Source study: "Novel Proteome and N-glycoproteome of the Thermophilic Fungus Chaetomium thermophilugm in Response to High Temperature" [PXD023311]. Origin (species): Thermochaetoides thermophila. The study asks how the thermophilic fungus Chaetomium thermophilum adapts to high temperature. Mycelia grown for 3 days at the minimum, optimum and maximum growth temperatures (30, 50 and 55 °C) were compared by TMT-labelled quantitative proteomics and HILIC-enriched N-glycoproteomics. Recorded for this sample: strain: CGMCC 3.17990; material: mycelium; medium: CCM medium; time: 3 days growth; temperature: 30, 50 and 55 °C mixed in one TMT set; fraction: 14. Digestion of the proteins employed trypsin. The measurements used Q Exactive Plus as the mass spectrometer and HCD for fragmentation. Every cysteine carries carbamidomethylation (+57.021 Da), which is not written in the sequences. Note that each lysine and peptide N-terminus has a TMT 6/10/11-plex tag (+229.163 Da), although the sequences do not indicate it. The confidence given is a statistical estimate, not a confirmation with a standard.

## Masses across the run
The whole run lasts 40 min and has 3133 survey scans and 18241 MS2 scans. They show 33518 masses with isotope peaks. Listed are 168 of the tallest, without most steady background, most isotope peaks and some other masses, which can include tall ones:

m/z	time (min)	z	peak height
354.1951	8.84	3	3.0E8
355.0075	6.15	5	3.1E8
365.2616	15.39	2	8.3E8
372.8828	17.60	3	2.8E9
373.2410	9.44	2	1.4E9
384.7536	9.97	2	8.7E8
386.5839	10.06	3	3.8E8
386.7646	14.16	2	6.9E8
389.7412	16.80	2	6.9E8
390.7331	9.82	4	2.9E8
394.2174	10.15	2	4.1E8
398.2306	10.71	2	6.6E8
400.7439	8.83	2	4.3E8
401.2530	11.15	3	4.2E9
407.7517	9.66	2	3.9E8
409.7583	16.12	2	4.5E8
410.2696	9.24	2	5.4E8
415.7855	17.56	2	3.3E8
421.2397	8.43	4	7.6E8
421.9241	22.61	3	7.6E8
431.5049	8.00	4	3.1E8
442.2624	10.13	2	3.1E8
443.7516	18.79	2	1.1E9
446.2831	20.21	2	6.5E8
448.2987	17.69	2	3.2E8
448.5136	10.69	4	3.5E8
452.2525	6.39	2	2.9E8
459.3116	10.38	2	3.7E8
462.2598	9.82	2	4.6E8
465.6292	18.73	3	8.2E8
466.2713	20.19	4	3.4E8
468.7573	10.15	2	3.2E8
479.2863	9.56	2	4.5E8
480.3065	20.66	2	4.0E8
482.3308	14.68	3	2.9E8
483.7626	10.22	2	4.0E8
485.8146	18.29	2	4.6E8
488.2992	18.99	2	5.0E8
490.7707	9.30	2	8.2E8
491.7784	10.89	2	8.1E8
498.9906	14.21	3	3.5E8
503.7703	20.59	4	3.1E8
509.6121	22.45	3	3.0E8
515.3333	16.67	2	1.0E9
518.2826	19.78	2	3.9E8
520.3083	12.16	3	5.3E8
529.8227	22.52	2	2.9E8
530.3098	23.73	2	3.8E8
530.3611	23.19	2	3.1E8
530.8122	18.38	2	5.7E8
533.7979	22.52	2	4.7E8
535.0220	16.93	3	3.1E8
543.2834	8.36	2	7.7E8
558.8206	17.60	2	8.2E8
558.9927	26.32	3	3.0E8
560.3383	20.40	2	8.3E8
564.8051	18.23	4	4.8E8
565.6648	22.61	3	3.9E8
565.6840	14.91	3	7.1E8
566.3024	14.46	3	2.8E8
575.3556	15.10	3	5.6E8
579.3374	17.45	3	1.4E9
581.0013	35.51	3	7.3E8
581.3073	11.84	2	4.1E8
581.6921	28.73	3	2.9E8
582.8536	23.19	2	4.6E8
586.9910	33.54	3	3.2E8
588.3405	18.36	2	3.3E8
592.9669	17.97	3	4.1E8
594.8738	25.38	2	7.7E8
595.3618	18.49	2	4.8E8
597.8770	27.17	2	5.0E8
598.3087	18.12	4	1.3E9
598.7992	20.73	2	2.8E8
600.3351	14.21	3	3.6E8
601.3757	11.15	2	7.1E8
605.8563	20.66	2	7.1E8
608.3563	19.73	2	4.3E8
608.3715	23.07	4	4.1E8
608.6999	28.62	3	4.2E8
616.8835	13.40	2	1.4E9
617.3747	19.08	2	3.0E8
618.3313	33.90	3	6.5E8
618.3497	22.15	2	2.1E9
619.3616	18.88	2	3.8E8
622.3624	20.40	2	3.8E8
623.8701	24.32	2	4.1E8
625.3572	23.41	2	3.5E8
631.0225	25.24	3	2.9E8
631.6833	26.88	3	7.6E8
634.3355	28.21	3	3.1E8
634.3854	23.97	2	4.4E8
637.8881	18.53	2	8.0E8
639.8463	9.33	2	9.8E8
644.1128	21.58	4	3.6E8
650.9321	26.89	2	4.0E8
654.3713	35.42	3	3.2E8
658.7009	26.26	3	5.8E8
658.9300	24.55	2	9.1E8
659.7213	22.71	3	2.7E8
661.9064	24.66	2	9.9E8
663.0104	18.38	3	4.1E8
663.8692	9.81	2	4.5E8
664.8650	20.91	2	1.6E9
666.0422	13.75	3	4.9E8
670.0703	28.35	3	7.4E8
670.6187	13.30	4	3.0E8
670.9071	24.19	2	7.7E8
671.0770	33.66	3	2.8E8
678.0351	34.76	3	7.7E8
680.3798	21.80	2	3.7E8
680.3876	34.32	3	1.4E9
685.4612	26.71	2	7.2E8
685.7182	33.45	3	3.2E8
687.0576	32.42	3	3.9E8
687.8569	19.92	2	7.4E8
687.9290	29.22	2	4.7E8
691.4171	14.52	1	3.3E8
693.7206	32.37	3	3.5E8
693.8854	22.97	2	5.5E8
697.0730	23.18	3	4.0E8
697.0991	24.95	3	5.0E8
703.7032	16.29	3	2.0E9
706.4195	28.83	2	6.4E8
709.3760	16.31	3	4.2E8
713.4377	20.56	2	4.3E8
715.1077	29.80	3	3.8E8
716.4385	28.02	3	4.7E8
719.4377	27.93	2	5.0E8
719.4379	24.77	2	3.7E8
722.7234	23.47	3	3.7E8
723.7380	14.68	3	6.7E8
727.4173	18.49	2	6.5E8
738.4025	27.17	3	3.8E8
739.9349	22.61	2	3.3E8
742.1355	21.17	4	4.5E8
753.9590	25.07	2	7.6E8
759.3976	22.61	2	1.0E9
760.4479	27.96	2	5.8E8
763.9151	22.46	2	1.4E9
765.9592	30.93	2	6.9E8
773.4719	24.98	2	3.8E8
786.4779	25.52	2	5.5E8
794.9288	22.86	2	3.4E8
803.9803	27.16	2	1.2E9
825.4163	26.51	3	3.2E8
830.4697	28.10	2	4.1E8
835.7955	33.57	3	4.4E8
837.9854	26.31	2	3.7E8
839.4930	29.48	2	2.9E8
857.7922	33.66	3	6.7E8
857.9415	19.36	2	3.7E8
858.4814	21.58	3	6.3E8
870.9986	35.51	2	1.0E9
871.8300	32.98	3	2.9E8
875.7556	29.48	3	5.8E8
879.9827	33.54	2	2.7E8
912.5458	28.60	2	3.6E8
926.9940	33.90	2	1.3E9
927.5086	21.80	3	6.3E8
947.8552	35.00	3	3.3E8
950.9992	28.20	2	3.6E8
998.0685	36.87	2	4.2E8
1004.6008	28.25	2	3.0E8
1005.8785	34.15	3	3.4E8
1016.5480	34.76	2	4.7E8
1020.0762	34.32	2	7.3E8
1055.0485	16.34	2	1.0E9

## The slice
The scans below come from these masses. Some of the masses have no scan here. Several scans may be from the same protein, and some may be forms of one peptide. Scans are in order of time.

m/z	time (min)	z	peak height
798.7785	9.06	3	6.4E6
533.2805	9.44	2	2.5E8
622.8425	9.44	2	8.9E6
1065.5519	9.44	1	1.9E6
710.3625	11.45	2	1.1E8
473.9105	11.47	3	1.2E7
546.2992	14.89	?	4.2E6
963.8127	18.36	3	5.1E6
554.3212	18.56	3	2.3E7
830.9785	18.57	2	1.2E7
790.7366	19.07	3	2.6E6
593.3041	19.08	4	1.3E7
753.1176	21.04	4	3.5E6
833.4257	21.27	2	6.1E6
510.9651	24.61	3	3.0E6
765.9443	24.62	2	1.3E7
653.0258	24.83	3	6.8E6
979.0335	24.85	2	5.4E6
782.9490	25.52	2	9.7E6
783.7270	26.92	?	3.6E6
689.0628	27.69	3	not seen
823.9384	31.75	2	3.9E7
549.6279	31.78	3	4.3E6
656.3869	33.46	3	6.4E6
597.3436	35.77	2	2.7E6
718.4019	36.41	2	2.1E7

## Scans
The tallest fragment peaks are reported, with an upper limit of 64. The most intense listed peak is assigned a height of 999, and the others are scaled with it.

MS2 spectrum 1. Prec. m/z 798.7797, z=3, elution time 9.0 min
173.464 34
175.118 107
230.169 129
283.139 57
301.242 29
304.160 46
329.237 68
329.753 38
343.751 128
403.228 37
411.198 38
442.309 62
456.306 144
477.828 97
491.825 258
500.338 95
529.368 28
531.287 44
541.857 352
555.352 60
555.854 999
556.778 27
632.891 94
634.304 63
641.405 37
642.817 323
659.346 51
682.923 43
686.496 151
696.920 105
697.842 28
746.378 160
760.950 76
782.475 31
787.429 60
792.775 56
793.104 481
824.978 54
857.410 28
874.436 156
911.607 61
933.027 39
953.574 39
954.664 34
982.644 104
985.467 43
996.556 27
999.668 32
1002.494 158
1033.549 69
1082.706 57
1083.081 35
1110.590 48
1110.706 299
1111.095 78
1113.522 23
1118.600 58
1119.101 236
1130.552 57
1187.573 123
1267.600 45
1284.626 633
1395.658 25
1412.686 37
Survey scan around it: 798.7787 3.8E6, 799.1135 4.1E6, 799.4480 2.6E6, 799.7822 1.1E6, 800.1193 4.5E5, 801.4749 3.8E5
Candidate: VKPQAQPGQQQSQQVER [0.99]
From: D-arabinitol dehydrogenase-like protein (CTHT_0013330, G0S1E7, Chaetomium thermophilum)
Matched peaks: 175.118 y1; 230.169 cleaved tag; 283.139 int(QPG); 301.242 a1; 304.160 y2; 329.237 b1; 343.751 b2++; 403.228 y3; 411.198 int(QPGQ); 456.306 b4++; 491.825 b5++; 531.287 y4; 555.854 b6++; 556.778 y9-H2O++; 632.891 b8++; 634.304 y11-NH3++; 642.817 y11++; 659.346 y5; 686.496 b2; 696.920 b9++; 697.842 y12-H2O++; 746.378 y6; 760.950 b10++; 792.775 precursor-H2O+++; 793.104 precursor-NH3+++; 824.978 b11++; 857.410 y7-NH3; 874.436 y7; 911.607 b4; 982.644 b5; 985.467 y8-NH3; 996.556 b14++; 1002.494 y8; 1033.549 y16++; 1082.706 a6; 1110.706 b6; 1113.522 y9-NH3; 1130.552 y9; 1187.573 y10; 1267.600 y11-NH3; 1284.626 y11; 1395.658 y12-NH3; 1412.686 y12

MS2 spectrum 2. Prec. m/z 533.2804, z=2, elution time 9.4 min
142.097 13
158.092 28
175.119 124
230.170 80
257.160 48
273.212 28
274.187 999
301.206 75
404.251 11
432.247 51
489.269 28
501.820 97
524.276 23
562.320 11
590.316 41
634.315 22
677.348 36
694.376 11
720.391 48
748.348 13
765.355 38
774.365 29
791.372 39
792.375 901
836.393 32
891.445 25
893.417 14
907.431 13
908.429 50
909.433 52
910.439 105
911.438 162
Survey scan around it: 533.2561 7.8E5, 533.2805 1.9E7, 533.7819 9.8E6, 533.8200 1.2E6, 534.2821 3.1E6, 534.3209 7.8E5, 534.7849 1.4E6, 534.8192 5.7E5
Candidate: AMGTSDVR [0.99]
From: Putative 60S ribosomal protein (CTHT_0059140, G0SD68, Chaetomium thermophilum)
Matched peaks: 158.092 y1-NH3; 175.119 y1; 230.170 cleaved tag; 257.160 y2-NH3; 273.212 a1; 274.187 y2; 301.206 b1; 404.251 a2; 432.247 b2; 489.269 b3; 524.276 precursor-H2O++; 562.320 a4; 590.316 b4; 634.315 y6; 677.348 b5; 765.355 y7; 774.365 b6-H2O; 792.375 b6; 891.445 b7

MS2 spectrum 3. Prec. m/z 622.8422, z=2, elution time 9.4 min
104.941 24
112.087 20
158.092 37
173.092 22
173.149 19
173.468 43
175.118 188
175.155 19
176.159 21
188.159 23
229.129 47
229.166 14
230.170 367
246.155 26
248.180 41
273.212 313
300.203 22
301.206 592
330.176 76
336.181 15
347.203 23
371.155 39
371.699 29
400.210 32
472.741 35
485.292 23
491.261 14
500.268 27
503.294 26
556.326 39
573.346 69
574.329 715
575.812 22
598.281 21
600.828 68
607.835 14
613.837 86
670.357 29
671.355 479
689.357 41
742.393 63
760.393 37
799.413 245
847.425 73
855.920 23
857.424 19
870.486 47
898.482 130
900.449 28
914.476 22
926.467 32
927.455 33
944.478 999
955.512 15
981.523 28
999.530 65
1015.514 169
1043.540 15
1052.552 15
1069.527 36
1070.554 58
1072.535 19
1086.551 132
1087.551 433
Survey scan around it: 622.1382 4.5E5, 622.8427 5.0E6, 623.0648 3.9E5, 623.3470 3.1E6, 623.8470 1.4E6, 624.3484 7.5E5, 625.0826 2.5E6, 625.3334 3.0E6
Candidate: APSADAGVTAR [0.99]
From: Serum paraoxonase/arylesterase-like protein (CTHT_0068650, G0SH45, Chaetomium thermophilum)
Matched peaks: 112.087 R-NH3 immonium; 158.092 y1-NH3; 173.092 int(TA); 175.118 y1; 229.129 y2-NH3; 230.170 cleaved tag; 246.155 y2; 273.212 a1; 301.206 b1; 330.176 y3-NH3; 347.203 y3; 371.155 int(PSAD); 371.699 y8-H2O++; 472.741 y10++; 485.292 b3; 503.294 y5; 556.326 b4; 574.329 y6; 613.837 precursor-H2O++; 671.355 b5; 689.357 y7; 742.393 b6; 760.393 y8; 799.413 b7; 847.425 y9; 870.486 a8; 898.482 b8; 926.467 y10-H2O; 927.455 y10-NH3; 944.478 y10; 981.523 b9-H2O; 999.530 b9; 1052.552 b10-H2O

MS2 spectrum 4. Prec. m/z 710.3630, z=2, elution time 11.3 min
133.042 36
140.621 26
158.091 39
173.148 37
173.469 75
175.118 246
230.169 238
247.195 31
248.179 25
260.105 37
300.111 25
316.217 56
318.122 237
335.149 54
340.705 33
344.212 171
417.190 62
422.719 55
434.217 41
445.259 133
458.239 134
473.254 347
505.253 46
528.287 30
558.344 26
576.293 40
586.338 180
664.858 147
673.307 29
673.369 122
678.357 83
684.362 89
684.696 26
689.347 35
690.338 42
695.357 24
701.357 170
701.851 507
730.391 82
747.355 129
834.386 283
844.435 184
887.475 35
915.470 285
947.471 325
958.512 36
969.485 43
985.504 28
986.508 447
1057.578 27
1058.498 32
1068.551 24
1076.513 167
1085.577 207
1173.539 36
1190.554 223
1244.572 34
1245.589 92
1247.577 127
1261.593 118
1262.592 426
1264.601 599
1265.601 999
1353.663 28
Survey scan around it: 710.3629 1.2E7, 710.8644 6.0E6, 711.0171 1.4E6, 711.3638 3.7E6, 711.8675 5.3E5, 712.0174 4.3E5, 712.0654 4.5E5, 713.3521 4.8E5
Candidate: NELSGNAAVCR [0.99]
From: Uncharacterized protein (CTHT_0009310, G0S0A3, Chaetomium thermophilum)
Matched peaks: 133.042 C(cam) immonium; 158.091 y1-NH3; 175.118 y1; 230.169 cleaved tag; 260.105 int(VC); 316.217 a1; 318.122 y2-NH3; 335.149 y2; 344.212 b1; 417.190 y3-NH3; 434.217 y3; 445.259 a2; 473.254 b2; 505.253 y4; 558.344 a3; 576.293 y5; 586.338 b3; 673.307 y6-NH3; 673.369 b4; 690.338 y6; 701.357 precursor-H2O++; 701.851 precursor-NH3++; 730.391 b5; 747.355 y7; 834.386 y8; 844.435 b6; 887.475 a7; 915.470 b7; 947.471 y9; 958.512 a8; 969.485 b8-NH3; 986.508 b8; 1057.578 a9; 1058.498 y10-H2O; 1068.551 b9-NH3; 1076.513 y10; 1085.577 b9

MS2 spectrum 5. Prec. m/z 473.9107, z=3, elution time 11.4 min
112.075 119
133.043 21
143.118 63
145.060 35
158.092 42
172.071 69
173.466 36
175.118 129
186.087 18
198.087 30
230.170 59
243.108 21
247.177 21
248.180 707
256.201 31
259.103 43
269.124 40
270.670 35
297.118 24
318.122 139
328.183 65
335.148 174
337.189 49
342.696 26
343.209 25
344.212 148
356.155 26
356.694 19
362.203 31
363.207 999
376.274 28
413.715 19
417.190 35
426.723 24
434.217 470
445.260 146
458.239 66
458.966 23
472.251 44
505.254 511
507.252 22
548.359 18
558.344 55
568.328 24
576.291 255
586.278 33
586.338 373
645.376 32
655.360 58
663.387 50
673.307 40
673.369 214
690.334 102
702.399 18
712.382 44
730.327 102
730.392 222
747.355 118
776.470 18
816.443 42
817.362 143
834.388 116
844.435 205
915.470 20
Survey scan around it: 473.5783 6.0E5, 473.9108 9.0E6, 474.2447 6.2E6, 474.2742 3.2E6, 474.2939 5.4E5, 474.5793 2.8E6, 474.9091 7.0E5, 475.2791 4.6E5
The same neutral mass as scan 4, at another charge and at about the same time. Recurring here: that scan's y1, y2, y3, y4, y5, y6, y7 and y8.
Candidate: NELSGNAAVCR [0.99]
From: Uncharacterized protein (CTHT_0009310, G0S0A3, Chaetomium thermophilum)
Matched peaks: 133.043 C(cam) immonium; 145.060 int(SG); 158.092 y1-NH3; 172.071 int(GN); 175.118 y1; 186.087 int(NA); 230.170 cleaved tag; 243.108 int(GNA); 259.103 int(SGN); 318.122 y2-NH3; 335.148 y2; 344.212 b1; 417.190 y3-NH3; 434.217 y3; 445.260 a2; 505.254 y4; 558.344 a3; 568.328 b3-H2O; 576.291 y5; 586.338 b3; 645.376 a4; 655.360 b4-H2O; 673.307 y6-NH3; 673.369 b4; 690.334 y6; 702.399 a5; 712.382 b5-H2O; 730.327 y7-NH3; 730.392 b5; 747.355 y7; 816.443 a6; 817.362 y8-NH3; 834.388 y8; 844.435 b6; 915.470 b7

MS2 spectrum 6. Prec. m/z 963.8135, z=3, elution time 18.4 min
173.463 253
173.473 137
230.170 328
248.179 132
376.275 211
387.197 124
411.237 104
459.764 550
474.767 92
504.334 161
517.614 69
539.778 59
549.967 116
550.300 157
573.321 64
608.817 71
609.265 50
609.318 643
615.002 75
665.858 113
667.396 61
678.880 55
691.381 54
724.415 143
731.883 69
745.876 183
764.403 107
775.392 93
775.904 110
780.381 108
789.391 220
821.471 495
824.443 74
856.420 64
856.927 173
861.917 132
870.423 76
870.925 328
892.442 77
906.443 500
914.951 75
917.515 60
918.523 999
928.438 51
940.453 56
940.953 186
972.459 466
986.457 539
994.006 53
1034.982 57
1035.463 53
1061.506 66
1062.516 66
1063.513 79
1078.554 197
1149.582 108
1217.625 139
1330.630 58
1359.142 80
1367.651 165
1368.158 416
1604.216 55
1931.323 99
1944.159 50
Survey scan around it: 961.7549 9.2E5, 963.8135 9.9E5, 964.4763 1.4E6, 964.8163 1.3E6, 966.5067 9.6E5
Candidate: SGGCKPGDLCSYACPPGYQK [0.99]
From: Uncharacterized protein (CTHT_0009310, G0S0A3, Chaetomium thermophilum)
Matched peaks: 230.170 cleaved tag; 376.275 y1; 411.237 y5++; 459.764 y6++; 474.767 b5++; 504.334 y2; 539.778 y7++; 609.318 b8++; 665.858 b9++; 667.396 y3; 724.415 y4; 745.876 b10++; 780.381 b11-H2O++; 789.391 b11++; 821.471 y5; 861.917 b12-H2O++; 870.925 b12++; 906.443 b13++; 918.523 y6; 986.457 b14++; 1034.982 b15++; 1078.554 y7; 1149.582 y8; 1217.625 b8

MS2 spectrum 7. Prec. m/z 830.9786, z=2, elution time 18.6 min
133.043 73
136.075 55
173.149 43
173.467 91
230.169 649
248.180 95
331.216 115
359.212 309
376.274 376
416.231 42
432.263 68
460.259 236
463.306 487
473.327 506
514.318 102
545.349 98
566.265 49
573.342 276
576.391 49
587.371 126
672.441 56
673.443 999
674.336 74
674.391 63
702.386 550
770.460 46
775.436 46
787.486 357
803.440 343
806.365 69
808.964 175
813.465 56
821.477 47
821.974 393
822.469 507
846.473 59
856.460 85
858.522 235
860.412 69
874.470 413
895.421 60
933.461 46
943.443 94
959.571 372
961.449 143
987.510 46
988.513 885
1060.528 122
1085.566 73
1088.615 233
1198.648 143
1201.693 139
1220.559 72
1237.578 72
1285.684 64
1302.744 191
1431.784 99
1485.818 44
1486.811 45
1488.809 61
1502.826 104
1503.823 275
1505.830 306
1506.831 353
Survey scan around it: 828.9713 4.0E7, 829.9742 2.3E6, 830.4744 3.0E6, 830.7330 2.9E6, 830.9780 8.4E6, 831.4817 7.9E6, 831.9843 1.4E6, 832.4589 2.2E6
Candidate: ETLETANPISK [0.99]
From: Cobalamin-independent methionine synthase MetE C-terminal/archaeal domain-containing protein (CTHT_0019270, G0S313, Chaetomium thermophilum)
Matched peaks: 230.169 cleaved tag; 331.216 a1; 359.212 b1; 376.274 y1; 432.263 a2; 460.259 b2; 463.306 y2; 545.349 a3; 573.342 b3; 576.391 y3; 673.443 y4; 674.391 a4; 702.386 b4; 770.460 y5-NH3; 775.436 a5; 787.486 y5; 803.440 b5; 821.974 precursor-H2O++; 822.469 precursor-NH3++; 846.473 a6; 856.460 b6-H2O; 858.522 y6; 874.470 b6; 959.571 y7; 988.513 b7; 1085.566 b8; 1088.615 y8; 1198.648 b9; 1201.693 y9; 1285.684 b10; 1302.744 y10

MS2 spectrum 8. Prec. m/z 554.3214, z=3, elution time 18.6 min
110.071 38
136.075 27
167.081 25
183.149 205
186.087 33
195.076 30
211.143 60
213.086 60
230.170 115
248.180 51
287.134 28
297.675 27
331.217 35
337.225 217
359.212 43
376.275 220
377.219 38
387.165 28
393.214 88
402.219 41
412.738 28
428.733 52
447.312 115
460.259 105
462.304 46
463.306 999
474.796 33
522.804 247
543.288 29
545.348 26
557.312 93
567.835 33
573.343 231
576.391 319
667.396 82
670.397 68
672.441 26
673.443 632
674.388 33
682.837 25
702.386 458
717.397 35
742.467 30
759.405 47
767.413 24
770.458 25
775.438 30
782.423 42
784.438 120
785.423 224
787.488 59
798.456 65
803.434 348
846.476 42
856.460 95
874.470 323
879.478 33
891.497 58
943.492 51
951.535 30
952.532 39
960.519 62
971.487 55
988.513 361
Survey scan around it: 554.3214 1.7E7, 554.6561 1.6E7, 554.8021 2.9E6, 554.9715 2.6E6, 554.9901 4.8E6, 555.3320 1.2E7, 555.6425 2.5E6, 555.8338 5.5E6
The same neutral mass as scan 7, in a different charge state and at about the same time. Recurring here: scan 7's b5, b6, b7, y1, y2, y3, y4 and y5.
Candidate: ETLETANPISK [0.99]
From: Cobalamin-independent methionine synthase MetE C-terminal/archaeal domain-containing protein (CTHT_0019270, G0S313, Chaetomium thermophilum)
Matched peaks: 183.149 int(PI-CO); 186.087 int(AN); 211.143 int(PI); 230.170 cleaved tag; 287.134 int(TAN); 331.217 a1; 337.225 y4++; 359.212 b1; 376.275 y1; 460.259 b2; 463.306 y2; 545.348 a3; 573.343 b3; 576.391 y3; 673.443 y4; 674.388 a4; 702.386 b4; 770.458 y5-NH3; 775.438 a5; 785.423 b5-H2O; 787.488 y5; 803.434 b5; 846.476 a6; 856.460 b6-H2O; 874.470 b6; 960.519 a7; 971.487 b7-NH3; 988.513 b7

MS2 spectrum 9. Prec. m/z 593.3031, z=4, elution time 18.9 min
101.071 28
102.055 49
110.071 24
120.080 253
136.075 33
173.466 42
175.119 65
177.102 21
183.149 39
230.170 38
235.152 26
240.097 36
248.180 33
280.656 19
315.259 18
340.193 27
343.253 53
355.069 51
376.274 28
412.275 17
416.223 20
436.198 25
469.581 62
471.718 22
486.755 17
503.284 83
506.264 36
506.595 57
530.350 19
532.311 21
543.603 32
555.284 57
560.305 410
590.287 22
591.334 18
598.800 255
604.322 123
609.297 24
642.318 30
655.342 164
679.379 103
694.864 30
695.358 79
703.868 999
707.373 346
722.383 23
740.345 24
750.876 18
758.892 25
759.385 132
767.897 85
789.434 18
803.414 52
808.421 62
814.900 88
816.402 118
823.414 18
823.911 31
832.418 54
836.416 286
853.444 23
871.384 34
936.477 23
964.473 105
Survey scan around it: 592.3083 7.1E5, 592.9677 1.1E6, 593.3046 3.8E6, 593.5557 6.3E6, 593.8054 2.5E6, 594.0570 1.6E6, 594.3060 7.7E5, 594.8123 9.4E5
Candidate: ICGFEQPLSHRPDVQAMR [0.99]
From: Rhodopsin family protein (CTHT_0058970, G0SD00, Chaetomium thermophilum)
Matched peaks: 101.071 Q immonium; 102.055 E immonium; 110.071 H immonium; 120.080 F immonium; 175.119 y1; 230.170 cleaved tag; 315.259 a1; 343.253 b1; 469.581 y12+++; 486.755 y8++; 503.284 b2; 532.311 a3; 555.284 y9++; 560.305 b3; 590.287 y10-NH3++; 591.334 int(PLSHR); 598.800 y10++; 604.322 y5; 655.342 y11++; 679.379 a4; 694.864 y12-H2O++; 695.358 y12-NH3++; 703.868 y12++; 707.373 b4; 758.892 y13-H2O++; 759.385 y13-NH3++; 767.897 y13++; 808.421 a5; 816.402 y7; 823.414 y14-H2O++; 823.911 y14-NH3++; 832.418 y14++; 836.416 b5; 936.477 a6; 964.473 b6

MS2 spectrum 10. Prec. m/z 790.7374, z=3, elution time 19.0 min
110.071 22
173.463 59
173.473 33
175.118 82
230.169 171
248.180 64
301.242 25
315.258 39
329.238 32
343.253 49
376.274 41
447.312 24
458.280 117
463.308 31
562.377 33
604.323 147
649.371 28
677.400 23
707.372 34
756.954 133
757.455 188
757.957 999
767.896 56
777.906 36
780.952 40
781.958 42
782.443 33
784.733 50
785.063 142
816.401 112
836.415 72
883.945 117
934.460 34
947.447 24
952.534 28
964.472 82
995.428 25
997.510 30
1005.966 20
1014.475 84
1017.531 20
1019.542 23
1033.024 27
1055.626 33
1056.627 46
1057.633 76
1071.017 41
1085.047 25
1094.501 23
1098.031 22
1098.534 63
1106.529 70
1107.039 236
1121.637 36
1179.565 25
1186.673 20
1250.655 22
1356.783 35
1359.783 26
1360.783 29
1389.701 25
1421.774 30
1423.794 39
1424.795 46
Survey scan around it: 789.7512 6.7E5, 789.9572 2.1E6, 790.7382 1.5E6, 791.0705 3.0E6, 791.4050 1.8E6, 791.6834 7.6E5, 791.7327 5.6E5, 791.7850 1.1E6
The same neutral mass as scan 9, in a different charge state and at about the same time. The peaks in common include scan 9's b1, b4, b5, b6, y1, y5, y7 and y13++.
Candidate: ICGFEQPLSHRPDVQAMR [0.99]
From: Rhodopsin family protein (CTHT_0058970, G0SD00, Chaetomium thermophilum)
Matched peaks: 110.071 H immonium; 175.118 y1; 230.169 cleaved tag; 315.258 a1; 343.253 b1; 604.323 y5; 707.372 b4; 767.896 y13++; 777.906 b11++; 784.733 precursor-H2O+++; 785.063 precursor-NH3+++; 816.401 y7; 836.415 b5; 883.945 b13++; 934.460 y16++; 947.447 b6-NH3; 964.472 b6; 997.510 b15++; 1005.966 y17-NH3++; 1014.475 y17++; 1033.024 b16++; 1179.565 y10-NH3; 1389.701 y12-NH3

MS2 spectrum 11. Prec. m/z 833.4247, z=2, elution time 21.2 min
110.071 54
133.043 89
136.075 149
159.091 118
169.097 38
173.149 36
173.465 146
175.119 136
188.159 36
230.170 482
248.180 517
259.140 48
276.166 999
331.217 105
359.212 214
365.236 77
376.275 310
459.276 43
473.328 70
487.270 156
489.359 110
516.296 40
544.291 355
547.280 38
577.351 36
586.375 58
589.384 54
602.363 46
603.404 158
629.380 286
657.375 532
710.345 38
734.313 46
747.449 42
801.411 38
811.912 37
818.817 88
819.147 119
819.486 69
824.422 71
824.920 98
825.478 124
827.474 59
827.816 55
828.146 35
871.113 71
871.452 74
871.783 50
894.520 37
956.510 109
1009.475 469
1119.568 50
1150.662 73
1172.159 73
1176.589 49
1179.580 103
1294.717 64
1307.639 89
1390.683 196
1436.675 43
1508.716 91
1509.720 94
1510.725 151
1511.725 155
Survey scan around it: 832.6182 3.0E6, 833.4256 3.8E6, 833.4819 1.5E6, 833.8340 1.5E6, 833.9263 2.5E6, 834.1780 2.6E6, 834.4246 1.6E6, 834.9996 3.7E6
Candidate: EQGIPAMYGVDTR [0.99]
From: Pyrimidine-specific carbamoyl phosphate synthase-aspartate carbamoyl transferase (CTHT_0032600, G0S583, Chaetomium thermophilum)
Matched peaks: 136.075 Y immonium; 169.097 int(PA); 175.119 y1; 230.170 cleaved tag; 259.140 y2-NH3; 276.166 y2; 331.217 a1; 359.212 b1; 459.276 a2; 487.270 b2; 516.296 a3; 544.291 b3; 547.280 y5; 629.380 a4; 657.375 b4; 710.345 y6; 824.422 precursor-H2O++; 824.920 precursor-H2O++ M+1; 956.510 b7; 1009.475 y9; 1119.568 b8; 1176.589 b9; 1179.580 y11; 1307.639 y12; 1390.683 b11

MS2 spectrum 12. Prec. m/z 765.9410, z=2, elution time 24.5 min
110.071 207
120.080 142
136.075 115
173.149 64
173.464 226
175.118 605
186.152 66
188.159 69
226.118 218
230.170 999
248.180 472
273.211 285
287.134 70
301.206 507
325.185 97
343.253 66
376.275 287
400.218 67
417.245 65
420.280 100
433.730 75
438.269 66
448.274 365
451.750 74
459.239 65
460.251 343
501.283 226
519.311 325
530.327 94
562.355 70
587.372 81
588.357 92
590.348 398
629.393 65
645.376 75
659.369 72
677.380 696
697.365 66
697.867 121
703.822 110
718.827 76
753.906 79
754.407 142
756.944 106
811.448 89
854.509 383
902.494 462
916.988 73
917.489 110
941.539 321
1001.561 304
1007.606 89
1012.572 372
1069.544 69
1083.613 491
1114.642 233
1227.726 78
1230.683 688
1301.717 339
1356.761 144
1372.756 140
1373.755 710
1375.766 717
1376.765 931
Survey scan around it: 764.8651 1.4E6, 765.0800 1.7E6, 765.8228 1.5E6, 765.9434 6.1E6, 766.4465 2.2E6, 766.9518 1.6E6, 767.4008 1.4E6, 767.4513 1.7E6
Candidate: AFAASPQVLIER [0.99]
From: Pyrimidine-specific carbamoyl phosphate synthase-aspartate carbamoyl transferase (CTHT_0032600, G0S583, Chaetomium thermophilum)
Matched peaks: 120.080 F immonium; 175.118 y1; 226.118 int(PQ); 230.170 cleaved tag; 273.211 a1; 287.134 y2-NH3; 301.206 b1; 325.185 int(PQV); 400.218 y3-NH3; 417.245 y3; 420.280 a2; 438.269 int(PQVL); 448.274 b2; 519.311 b3; 530.327 y4; 562.355 a4; 590.348 b4; 629.393 y5; 659.369 b5-H2O; 677.380 b5; 756.944 precursor-H2O++; 854.509 y7; 902.494 b7; 941.539 y8; 1001.561 b8; 1012.572 y9; 1083.613 y10; 1114.642 b9; 1227.726 b10; 1230.683 y11; 1356.761 b11

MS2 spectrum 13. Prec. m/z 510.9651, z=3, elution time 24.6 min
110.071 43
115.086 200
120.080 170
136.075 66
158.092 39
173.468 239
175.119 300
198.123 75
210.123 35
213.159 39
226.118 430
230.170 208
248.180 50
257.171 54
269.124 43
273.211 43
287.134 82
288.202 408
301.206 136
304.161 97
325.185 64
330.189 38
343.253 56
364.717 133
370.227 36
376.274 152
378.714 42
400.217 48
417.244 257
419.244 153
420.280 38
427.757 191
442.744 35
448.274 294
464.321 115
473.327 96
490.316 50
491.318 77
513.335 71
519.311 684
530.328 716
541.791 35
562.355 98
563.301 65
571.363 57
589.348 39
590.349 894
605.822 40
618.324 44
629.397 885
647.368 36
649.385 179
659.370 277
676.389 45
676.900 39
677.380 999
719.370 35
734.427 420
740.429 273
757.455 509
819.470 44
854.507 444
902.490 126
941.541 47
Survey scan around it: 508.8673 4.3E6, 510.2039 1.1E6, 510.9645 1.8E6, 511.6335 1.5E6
Same neutral mass as scan 12, in a different charge state and at about the same time. The peaks in common include scan 12's b5, b7, y1, y3, y4, y5, y7 and y8.
Candidate: AFAASPQVLIER [0.99]
From: Pyrimidine-specific carbamoyl phosphate synthase-aspartate carbamoyl transferase (CTHT_0032600, G0S583, Chaetomium thermophilum)
Matched peaks: 120.080 F immonium; 158.092 y1-NH3; 175.119 y1; 198.123 int(PQ-CO); 213.159 int(VL); 226.118 int(PQ); 230.170 cleaved tag; 273.211 a1; 287.134 y2-NH3; 301.206 b1; 304.161 y2; 325.185 int(PQV); 370.227 y6-H2O++; 400.217 y3-NH3; 417.244 y3; 419.244 y7-NH3++; 420.280 a2; 427.757 y7++; 448.274 b2; 491.318 a3; 519.311 b3; 530.328 y4; 562.355 a4; 590.349 b4; 629.397 y5; 649.385 a5; 659.370 b5-H2O; 677.380 b5; 740.429 y6-NH3; 757.455 y6; 854.507 y7; 902.490 b7; 941.541 y8

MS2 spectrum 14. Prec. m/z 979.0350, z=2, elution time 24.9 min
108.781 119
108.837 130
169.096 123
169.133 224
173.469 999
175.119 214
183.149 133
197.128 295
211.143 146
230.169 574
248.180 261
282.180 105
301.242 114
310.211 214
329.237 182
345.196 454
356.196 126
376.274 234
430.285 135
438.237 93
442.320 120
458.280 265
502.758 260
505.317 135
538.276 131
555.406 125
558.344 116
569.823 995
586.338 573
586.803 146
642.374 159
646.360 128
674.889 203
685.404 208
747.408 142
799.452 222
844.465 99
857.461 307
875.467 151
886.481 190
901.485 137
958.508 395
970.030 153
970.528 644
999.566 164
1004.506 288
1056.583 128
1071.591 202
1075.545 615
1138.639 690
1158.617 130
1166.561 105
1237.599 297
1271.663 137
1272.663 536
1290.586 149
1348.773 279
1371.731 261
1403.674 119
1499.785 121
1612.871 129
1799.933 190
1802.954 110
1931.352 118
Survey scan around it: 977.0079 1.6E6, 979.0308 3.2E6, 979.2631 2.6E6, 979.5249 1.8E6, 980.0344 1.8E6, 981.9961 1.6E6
Candidate: DLQVNSLGGGVSQALGGR [0.99]
From: Zinc finger domain-containing protein (CTHT_0030290, G0S3Q9, Chaetomium thermophilum)
Matched peaks: 175.119 y1; 230.169 cleaved tag; 345.196 b1; 430.285 a2; 458.280 b2; 558.344 a3; 586.338 b3; 685.404 b4; 799.452 b5; 844.465 y9; 886.481 b6; 901.485 y10; 958.508 y11; 970.030 precursor-H2O++; 970.528 precursor-NH3++; 999.566 b7; 1056.583 b8; 1071.591 y12; 1158.617 y13; 1272.663 y14; 1371.731 y15; 1499.785 y16; 1612.871 y17

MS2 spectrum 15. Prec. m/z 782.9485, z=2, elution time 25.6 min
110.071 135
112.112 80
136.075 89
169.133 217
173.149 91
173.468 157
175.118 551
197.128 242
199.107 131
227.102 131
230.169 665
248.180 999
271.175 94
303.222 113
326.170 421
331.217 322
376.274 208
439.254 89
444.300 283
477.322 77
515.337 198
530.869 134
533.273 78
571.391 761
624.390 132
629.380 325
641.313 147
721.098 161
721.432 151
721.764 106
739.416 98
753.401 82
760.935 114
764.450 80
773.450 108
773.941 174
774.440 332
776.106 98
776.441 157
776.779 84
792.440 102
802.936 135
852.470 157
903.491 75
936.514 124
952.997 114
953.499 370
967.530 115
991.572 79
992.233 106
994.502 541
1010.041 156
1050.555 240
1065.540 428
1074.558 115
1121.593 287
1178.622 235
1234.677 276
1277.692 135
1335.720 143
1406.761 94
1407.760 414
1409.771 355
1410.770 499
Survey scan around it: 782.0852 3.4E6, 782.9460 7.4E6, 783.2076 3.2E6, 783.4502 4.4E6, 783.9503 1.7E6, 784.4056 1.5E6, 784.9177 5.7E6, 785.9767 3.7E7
Candidate: TLANYSDAIVLR [0.99]
From: Pyrimidine-specific carbamoyl phosphate synthase-aspartate carbamoyl transferase (CTHT_0032600, G0S583, Chaetomium thermophilum)
Matched peaks: 136.075 Y immonium; 175.118 y1; 230.169 cleaved tag; 271.175 y2-NH3; 303.222 a1; 331.217 b1; 444.300 b2; 515.337 b3; 571.391 y5; 629.380 b4; 764.450 a5; 773.450 y7; 773.941 precursor-H2O++; 774.440 precursor-NH3++; 792.440 b5; 936.514 y8; 994.502 b7; 1050.555 y9; 1065.540 b8; 1121.593 y10; 1178.622 b9; 1234.677 y11; 1277.692 b10

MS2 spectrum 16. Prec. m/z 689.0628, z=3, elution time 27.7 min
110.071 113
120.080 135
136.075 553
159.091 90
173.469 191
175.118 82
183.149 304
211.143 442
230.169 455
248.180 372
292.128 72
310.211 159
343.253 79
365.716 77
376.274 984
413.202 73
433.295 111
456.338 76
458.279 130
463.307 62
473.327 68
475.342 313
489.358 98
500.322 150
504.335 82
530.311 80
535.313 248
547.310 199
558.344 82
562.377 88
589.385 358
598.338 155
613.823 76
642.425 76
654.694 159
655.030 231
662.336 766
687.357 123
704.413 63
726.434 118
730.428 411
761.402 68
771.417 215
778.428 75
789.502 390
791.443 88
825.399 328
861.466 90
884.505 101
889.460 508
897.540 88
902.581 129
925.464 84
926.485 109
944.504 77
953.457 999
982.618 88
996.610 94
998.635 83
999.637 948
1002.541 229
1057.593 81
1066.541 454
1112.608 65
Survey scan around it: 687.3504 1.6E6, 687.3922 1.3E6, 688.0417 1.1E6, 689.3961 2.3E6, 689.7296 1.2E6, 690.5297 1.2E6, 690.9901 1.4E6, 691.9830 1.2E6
Candidate: M[+15.9949]AVDYQIPLVTNVK [0.99]
From: Pyrimidine-specific carbamoyl phosphate synthase-aspartate carbamoyl transferase (CTHT_0032600, G0S583, Chaetomium thermophilum)
Matched peaks: 136.075 Y immonium; 183.149 int(IP-CO); 211.143 int(IP); 230.169 cleaved tag; 292.128 int(YQ); 310.211 int(PLV); 376.274 y1; 475.342 y2; 500.322 y7++; 547.310 b3; 589.385 y3; 598.338 b4-CH4SO; 662.336 b4; 761.402 b5-CH4SO; 789.502 y5; 825.399 b5; 889.460 b6-CH4SO; 902.581 y6; 925.464 a6; 953.457 b6; 982.618 y7-NH3; 999.637 y7; 1002.541 b7-CH4SO; 1066.541 b7

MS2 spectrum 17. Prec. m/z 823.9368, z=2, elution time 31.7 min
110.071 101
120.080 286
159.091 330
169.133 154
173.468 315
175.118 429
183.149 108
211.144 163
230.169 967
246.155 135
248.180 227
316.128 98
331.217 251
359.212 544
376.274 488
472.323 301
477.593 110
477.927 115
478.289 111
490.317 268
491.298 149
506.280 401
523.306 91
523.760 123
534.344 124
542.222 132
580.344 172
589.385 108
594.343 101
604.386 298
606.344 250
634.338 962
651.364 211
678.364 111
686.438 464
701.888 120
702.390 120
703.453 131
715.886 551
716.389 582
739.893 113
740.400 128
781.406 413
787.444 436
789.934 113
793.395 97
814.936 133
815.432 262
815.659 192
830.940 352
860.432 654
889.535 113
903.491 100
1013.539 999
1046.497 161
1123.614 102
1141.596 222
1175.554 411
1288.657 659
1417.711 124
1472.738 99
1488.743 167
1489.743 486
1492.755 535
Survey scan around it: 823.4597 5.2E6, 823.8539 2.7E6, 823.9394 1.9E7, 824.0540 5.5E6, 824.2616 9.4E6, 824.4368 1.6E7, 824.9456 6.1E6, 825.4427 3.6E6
Candidate: EFQPEWELLAR [0.99]
From: Gamma subunit-like protein (CTHT_0045210, G0S9B3, Chaetomium thermophilum)
Matched peaks: 120.080 F immonium; 159.091 W immonium; 175.118 y1; 230.169 cleaved tag; 246.155 y2; 316.128 int(EW); 331.217 a1; 359.212 b1; 472.323 y4; 478.289 a2; 506.280 b2; 542.222 int(PEWE); 606.344 a3; 634.338 b3; 787.444 y6; 814.936 precursor-H2O++; 815.432 precursor-NH3++; 860.432 b5; 1013.539 y8; 1141.596 y9; 1175.554 b7

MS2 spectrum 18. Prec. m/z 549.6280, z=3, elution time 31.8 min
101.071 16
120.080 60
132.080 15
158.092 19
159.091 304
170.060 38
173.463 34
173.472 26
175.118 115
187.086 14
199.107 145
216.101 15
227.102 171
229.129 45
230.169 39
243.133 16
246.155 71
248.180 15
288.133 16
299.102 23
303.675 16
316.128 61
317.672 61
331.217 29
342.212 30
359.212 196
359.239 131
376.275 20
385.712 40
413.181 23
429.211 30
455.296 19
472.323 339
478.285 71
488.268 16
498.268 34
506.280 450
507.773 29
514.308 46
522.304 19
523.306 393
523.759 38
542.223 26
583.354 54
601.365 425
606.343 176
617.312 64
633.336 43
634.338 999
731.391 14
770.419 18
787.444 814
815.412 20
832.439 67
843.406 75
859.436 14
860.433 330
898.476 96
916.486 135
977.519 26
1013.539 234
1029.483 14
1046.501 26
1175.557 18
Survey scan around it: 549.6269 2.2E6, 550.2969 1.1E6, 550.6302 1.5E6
Same neutral mass as scan 17, in a different charge state and at about the same time. Shared peaks include scan 17's b3, b5, b7, y1, y2, y4, y6 and y8.
Candidate: EFQPEWELLAR [0.99]
From: Gamma subunit-like protein (CTHT_0045210, G0S9B3, Chaetomium thermophilum)
Matched peaks: 101.071 Q immonium; 120.080 F immonium; 158.092 y1-NH3; 159.091 W immonium; 175.118 y1; 199.107 int(PE-CO); 227.102 int(PE); 229.129 y2-NH3; 230.169 cleaved tag; 243.133 int(EL); 246.155 y2; 288.133 int(EW-CO); 316.128 int(EW); 331.217 a1; 342.212 y3-NH3; 359.212 b1; 359.239 y3; 385.712 y6-NH3++; 413.181 int(PEW); 429.211 int(WEL); 455.296 y4-NH3; 472.323 y4; 478.285 a2; 488.268 b2-H2O; 498.268 y8-H2O++; 506.280 b2; 542.223 int(PEWE); 583.354 y5-H2O; 601.365 y5; 606.343 a3; 617.312 b3-NH3; 634.338 b3; 731.391 b4; 770.419 y6-NH3; 787.444 y6; 832.439 a5; 843.406 b5-NH3; 860.433 b5; 898.476 y7-H2O; 916.486 y7; 1013.539 y8; 1029.483 b6-NH3; 1175.557 b7

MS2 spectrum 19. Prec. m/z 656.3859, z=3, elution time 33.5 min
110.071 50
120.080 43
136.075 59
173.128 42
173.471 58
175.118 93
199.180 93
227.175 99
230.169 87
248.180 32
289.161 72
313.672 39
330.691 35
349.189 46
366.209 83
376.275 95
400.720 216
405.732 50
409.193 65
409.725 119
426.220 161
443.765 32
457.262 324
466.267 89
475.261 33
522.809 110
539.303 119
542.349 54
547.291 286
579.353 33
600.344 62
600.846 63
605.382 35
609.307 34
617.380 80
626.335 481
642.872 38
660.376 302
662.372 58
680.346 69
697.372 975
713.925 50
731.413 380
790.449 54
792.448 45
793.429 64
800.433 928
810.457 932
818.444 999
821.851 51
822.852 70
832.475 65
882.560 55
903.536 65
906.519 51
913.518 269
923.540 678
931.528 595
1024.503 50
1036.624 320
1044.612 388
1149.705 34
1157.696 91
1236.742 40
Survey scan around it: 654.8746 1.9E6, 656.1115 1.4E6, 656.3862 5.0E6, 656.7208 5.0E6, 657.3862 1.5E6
Candidate: TTDLASILLLASLHNR [0.99]
From: Pyrimidine-specific carbamoyl phosphate synthase-aspartate carbamoyl transferase (CTHT_0032600, G0S583, Chaetomium thermophilum)
Matched peaks: 110.071 H immonium; 175.118 y1; 199.180 int(IL-CO); 227.175 int(IL); 230.169 cleaved tag; 289.161 y2; 313.672 y5++; 349.189 y6++; 405.732 y7++; 409.193 y3-NH3; 426.220 y3; 539.303 y4; 547.291 b3; 609.307 y5-NH3; 626.335 y5; 660.376 b4; 680.346 y6-NH3; 697.372 y6; 731.413 b5; 790.449 a6; 792.448 y7-H2O; 793.429 y7-NH3; 800.433 b6-H2O; 810.457 y7; 818.444 b6; 903.536 a7; 906.519 y8-NH3; 913.518 b7-H2O; 923.540 y8; 931.528 b7; 1036.624 y9; 1044.612 b8; 1149.705 y10; 1157.696 b9; 1236.742 y11
Apparently also in the isolation window: FDGILGLGYDTISVNR [z=3] - 475.261 y4; 662.372 b4; 832.475 b6; 1024.503 y9

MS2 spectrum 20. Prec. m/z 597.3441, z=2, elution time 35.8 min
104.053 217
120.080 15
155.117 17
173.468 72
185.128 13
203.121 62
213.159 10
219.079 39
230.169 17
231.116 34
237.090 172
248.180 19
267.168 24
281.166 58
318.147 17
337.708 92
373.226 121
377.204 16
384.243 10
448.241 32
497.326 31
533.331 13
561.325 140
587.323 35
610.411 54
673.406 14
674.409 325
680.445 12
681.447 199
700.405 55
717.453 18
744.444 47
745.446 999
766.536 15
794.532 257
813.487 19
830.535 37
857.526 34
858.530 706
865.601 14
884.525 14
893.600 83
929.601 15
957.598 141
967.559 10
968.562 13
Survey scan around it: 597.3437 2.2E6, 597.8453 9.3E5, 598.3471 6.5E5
Candidate: M[+15.9949]ALLALVMS [0.99]
From: Pyrimidine-specific carbamoyl phosphate synthase-aspartate carbamoyl transferase (CTHT_0032600, G0S583, Chaetomium thermophilum)
Matched peaks: 104.053 M immonium; 185.128 int(AL); 203.121 int(VM-CO); 213.159 int(LV); 219.079 y2-H2O; 230.169 cleaved tag; 231.116 int(VM); 237.090 y2; 318.147 y3-H2O; 377.204 b1; 384.243 b2-CH4SO; 448.241 b2; 497.326 b3-CH4SO; 533.331 a3; 561.325 b3; 610.411 b4-CH4SO; 674.409 b4; 681.447 b5-CH4SO; 717.453 a5; 745.446 b5; 794.532 b6-CH4SO; 830.535 a6; 858.530 b6; 893.600 b7-CH4SO; 929.601 a7; 957.598 b7

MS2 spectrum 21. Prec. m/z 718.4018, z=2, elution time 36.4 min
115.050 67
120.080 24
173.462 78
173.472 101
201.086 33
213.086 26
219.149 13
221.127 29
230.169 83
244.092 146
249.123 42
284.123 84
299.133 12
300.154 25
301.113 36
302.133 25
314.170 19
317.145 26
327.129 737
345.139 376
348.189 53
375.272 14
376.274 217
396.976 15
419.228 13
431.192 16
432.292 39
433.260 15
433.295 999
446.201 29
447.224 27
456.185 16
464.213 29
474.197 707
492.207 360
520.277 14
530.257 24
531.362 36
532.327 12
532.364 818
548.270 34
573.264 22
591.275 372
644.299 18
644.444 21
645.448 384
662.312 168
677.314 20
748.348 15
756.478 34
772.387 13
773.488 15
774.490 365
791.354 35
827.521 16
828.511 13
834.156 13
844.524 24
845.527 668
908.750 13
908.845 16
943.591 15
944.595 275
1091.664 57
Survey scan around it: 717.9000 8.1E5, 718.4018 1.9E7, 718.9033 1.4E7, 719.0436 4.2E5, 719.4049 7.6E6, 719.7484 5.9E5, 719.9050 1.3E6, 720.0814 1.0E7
Candidate: unidentified

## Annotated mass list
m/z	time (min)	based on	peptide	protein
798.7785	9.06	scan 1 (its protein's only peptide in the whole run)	VKPQAQPGQQQSQQVER	D-arabinitol dehydrogenase-like protein (G0S1E7) (rests on one peptide)
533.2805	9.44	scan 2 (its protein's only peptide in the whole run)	AMGTSDVR	Putative 60S ribosomal protein (G0SD68) (rests on one peptide)
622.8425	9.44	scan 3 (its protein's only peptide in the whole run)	APSADAGVTAR	Serum paraoxonase/arylesterase-like protein (G0SH45) (rests on one peptide)
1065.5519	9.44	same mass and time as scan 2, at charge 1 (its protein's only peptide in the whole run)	AMGTSDVR	Putative 60S ribosomal protein (G0SD68) (rests on one peptide)
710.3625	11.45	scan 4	NELSGNAAVCR	Uncharacterized protein (G0S0A3)
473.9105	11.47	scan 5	NELSGNAAVCR	Uncharacterized protein (G0S0A3)
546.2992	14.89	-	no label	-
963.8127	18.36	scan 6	SGGCKPGDLCSYACPPGYQK	Uncharacterized protein (G0S0A3)
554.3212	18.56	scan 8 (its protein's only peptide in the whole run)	ETLETANPISK	Cobalamin-independent methionine synthase MetE C-terminal/archaeal domain-containing protein (G0S313) (rests on one peptide)
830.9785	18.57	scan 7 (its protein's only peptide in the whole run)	ETLETANPISK	Cobalamin-independent methionine synthase MetE C-terminal/archaeal domain-containing protein (G0S313) (rests on one peptide)
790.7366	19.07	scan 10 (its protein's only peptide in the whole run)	ICGFEQPLSHRPDVQAMR	Rhodopsin family protein (G0SD00) (rests on one peptide)
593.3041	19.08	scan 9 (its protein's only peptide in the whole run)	ICGFEQPLSHRPDVQAMR	Rhodopsin family protein (G0SD00) (rests on one peptide)
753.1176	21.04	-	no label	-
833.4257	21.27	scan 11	EQGIPAMYGVDTR	Pyrimidine-specific carbamoyl phosphate synthase-aspartate carbamoyl transferase (G0S583)
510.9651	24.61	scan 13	AFAASPQVLIER	Pyrimidine-specific carbamoyl phosphate synthase-aspartate carbamoyl transferase (G0S583)
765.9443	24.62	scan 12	AFAASPQVLIER	Pyrimidine-specific carbamoyl phosphate synthase-aspartate carbamoyl transferase (G0S583)
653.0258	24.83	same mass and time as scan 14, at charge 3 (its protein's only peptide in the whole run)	DLQVNSLGGGVSQALGGR	Zinc finger domain-containing protein (G0S3Q9) (rests on one peptide)
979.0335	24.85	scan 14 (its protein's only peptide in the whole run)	DLQVNSLGGGVSQALGGR	Zinc finger domain-containing protein (G0S3Q9) (rests on one peptide)
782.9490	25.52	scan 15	TLANYSDAIVLR	Pyrimidine-specific carbamoyl phosphate synthase-aspartate carbamoyl transferase (G0S583)
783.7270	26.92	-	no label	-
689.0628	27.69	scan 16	M[+15.9949]AVDYQIPLVTNVK	Pyrimidine-specific carbamoyl phosphate synthase-aspartate carbamoyl transferase (G0S583)
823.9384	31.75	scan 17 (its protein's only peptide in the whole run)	EFQPEWELLAR	Gamma subunit-like protein (G0S9B3) (rests on one peptide)
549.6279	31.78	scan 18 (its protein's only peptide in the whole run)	EFQPEWELLAR	Gamma subunit-like protein (G0S9B3) (rests on one peptide)
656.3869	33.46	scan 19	TTDLASILLLASLHNR	Pyrimidine-specific carbamoyl phosphate synthase-aspartate carbamoyl transferase (G0S583)
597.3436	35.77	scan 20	M[+15.9949]ALLALVMS	Pyrimidine-specific carbamoyl phosphate synthase-aspartate carbamoyl transferase (G0S583)
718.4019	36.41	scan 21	no label	-

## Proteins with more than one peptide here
- Scans 4, 5 and 6: 2 peptides of Uncharacterized protein (CTHT_0009310, G0S0A3, Chaetomium thermophilum). These scans cover residues 206-225 and 273-283 of its 429 residues.
- Scans 11, 12, 13, 15, 16, 19 and 20: 6 peptides of Pyrimidine-specific carbamoyl phosphate synthase-aspartate carbamoyl transferase (CTHT_0032600, G0S583, Chaetomium thermophilum). These scans cover residues 135-147, 641-652, 1480-1493, 1652-1667, 2042-2053 and 2245-2253 of its 2253 residues.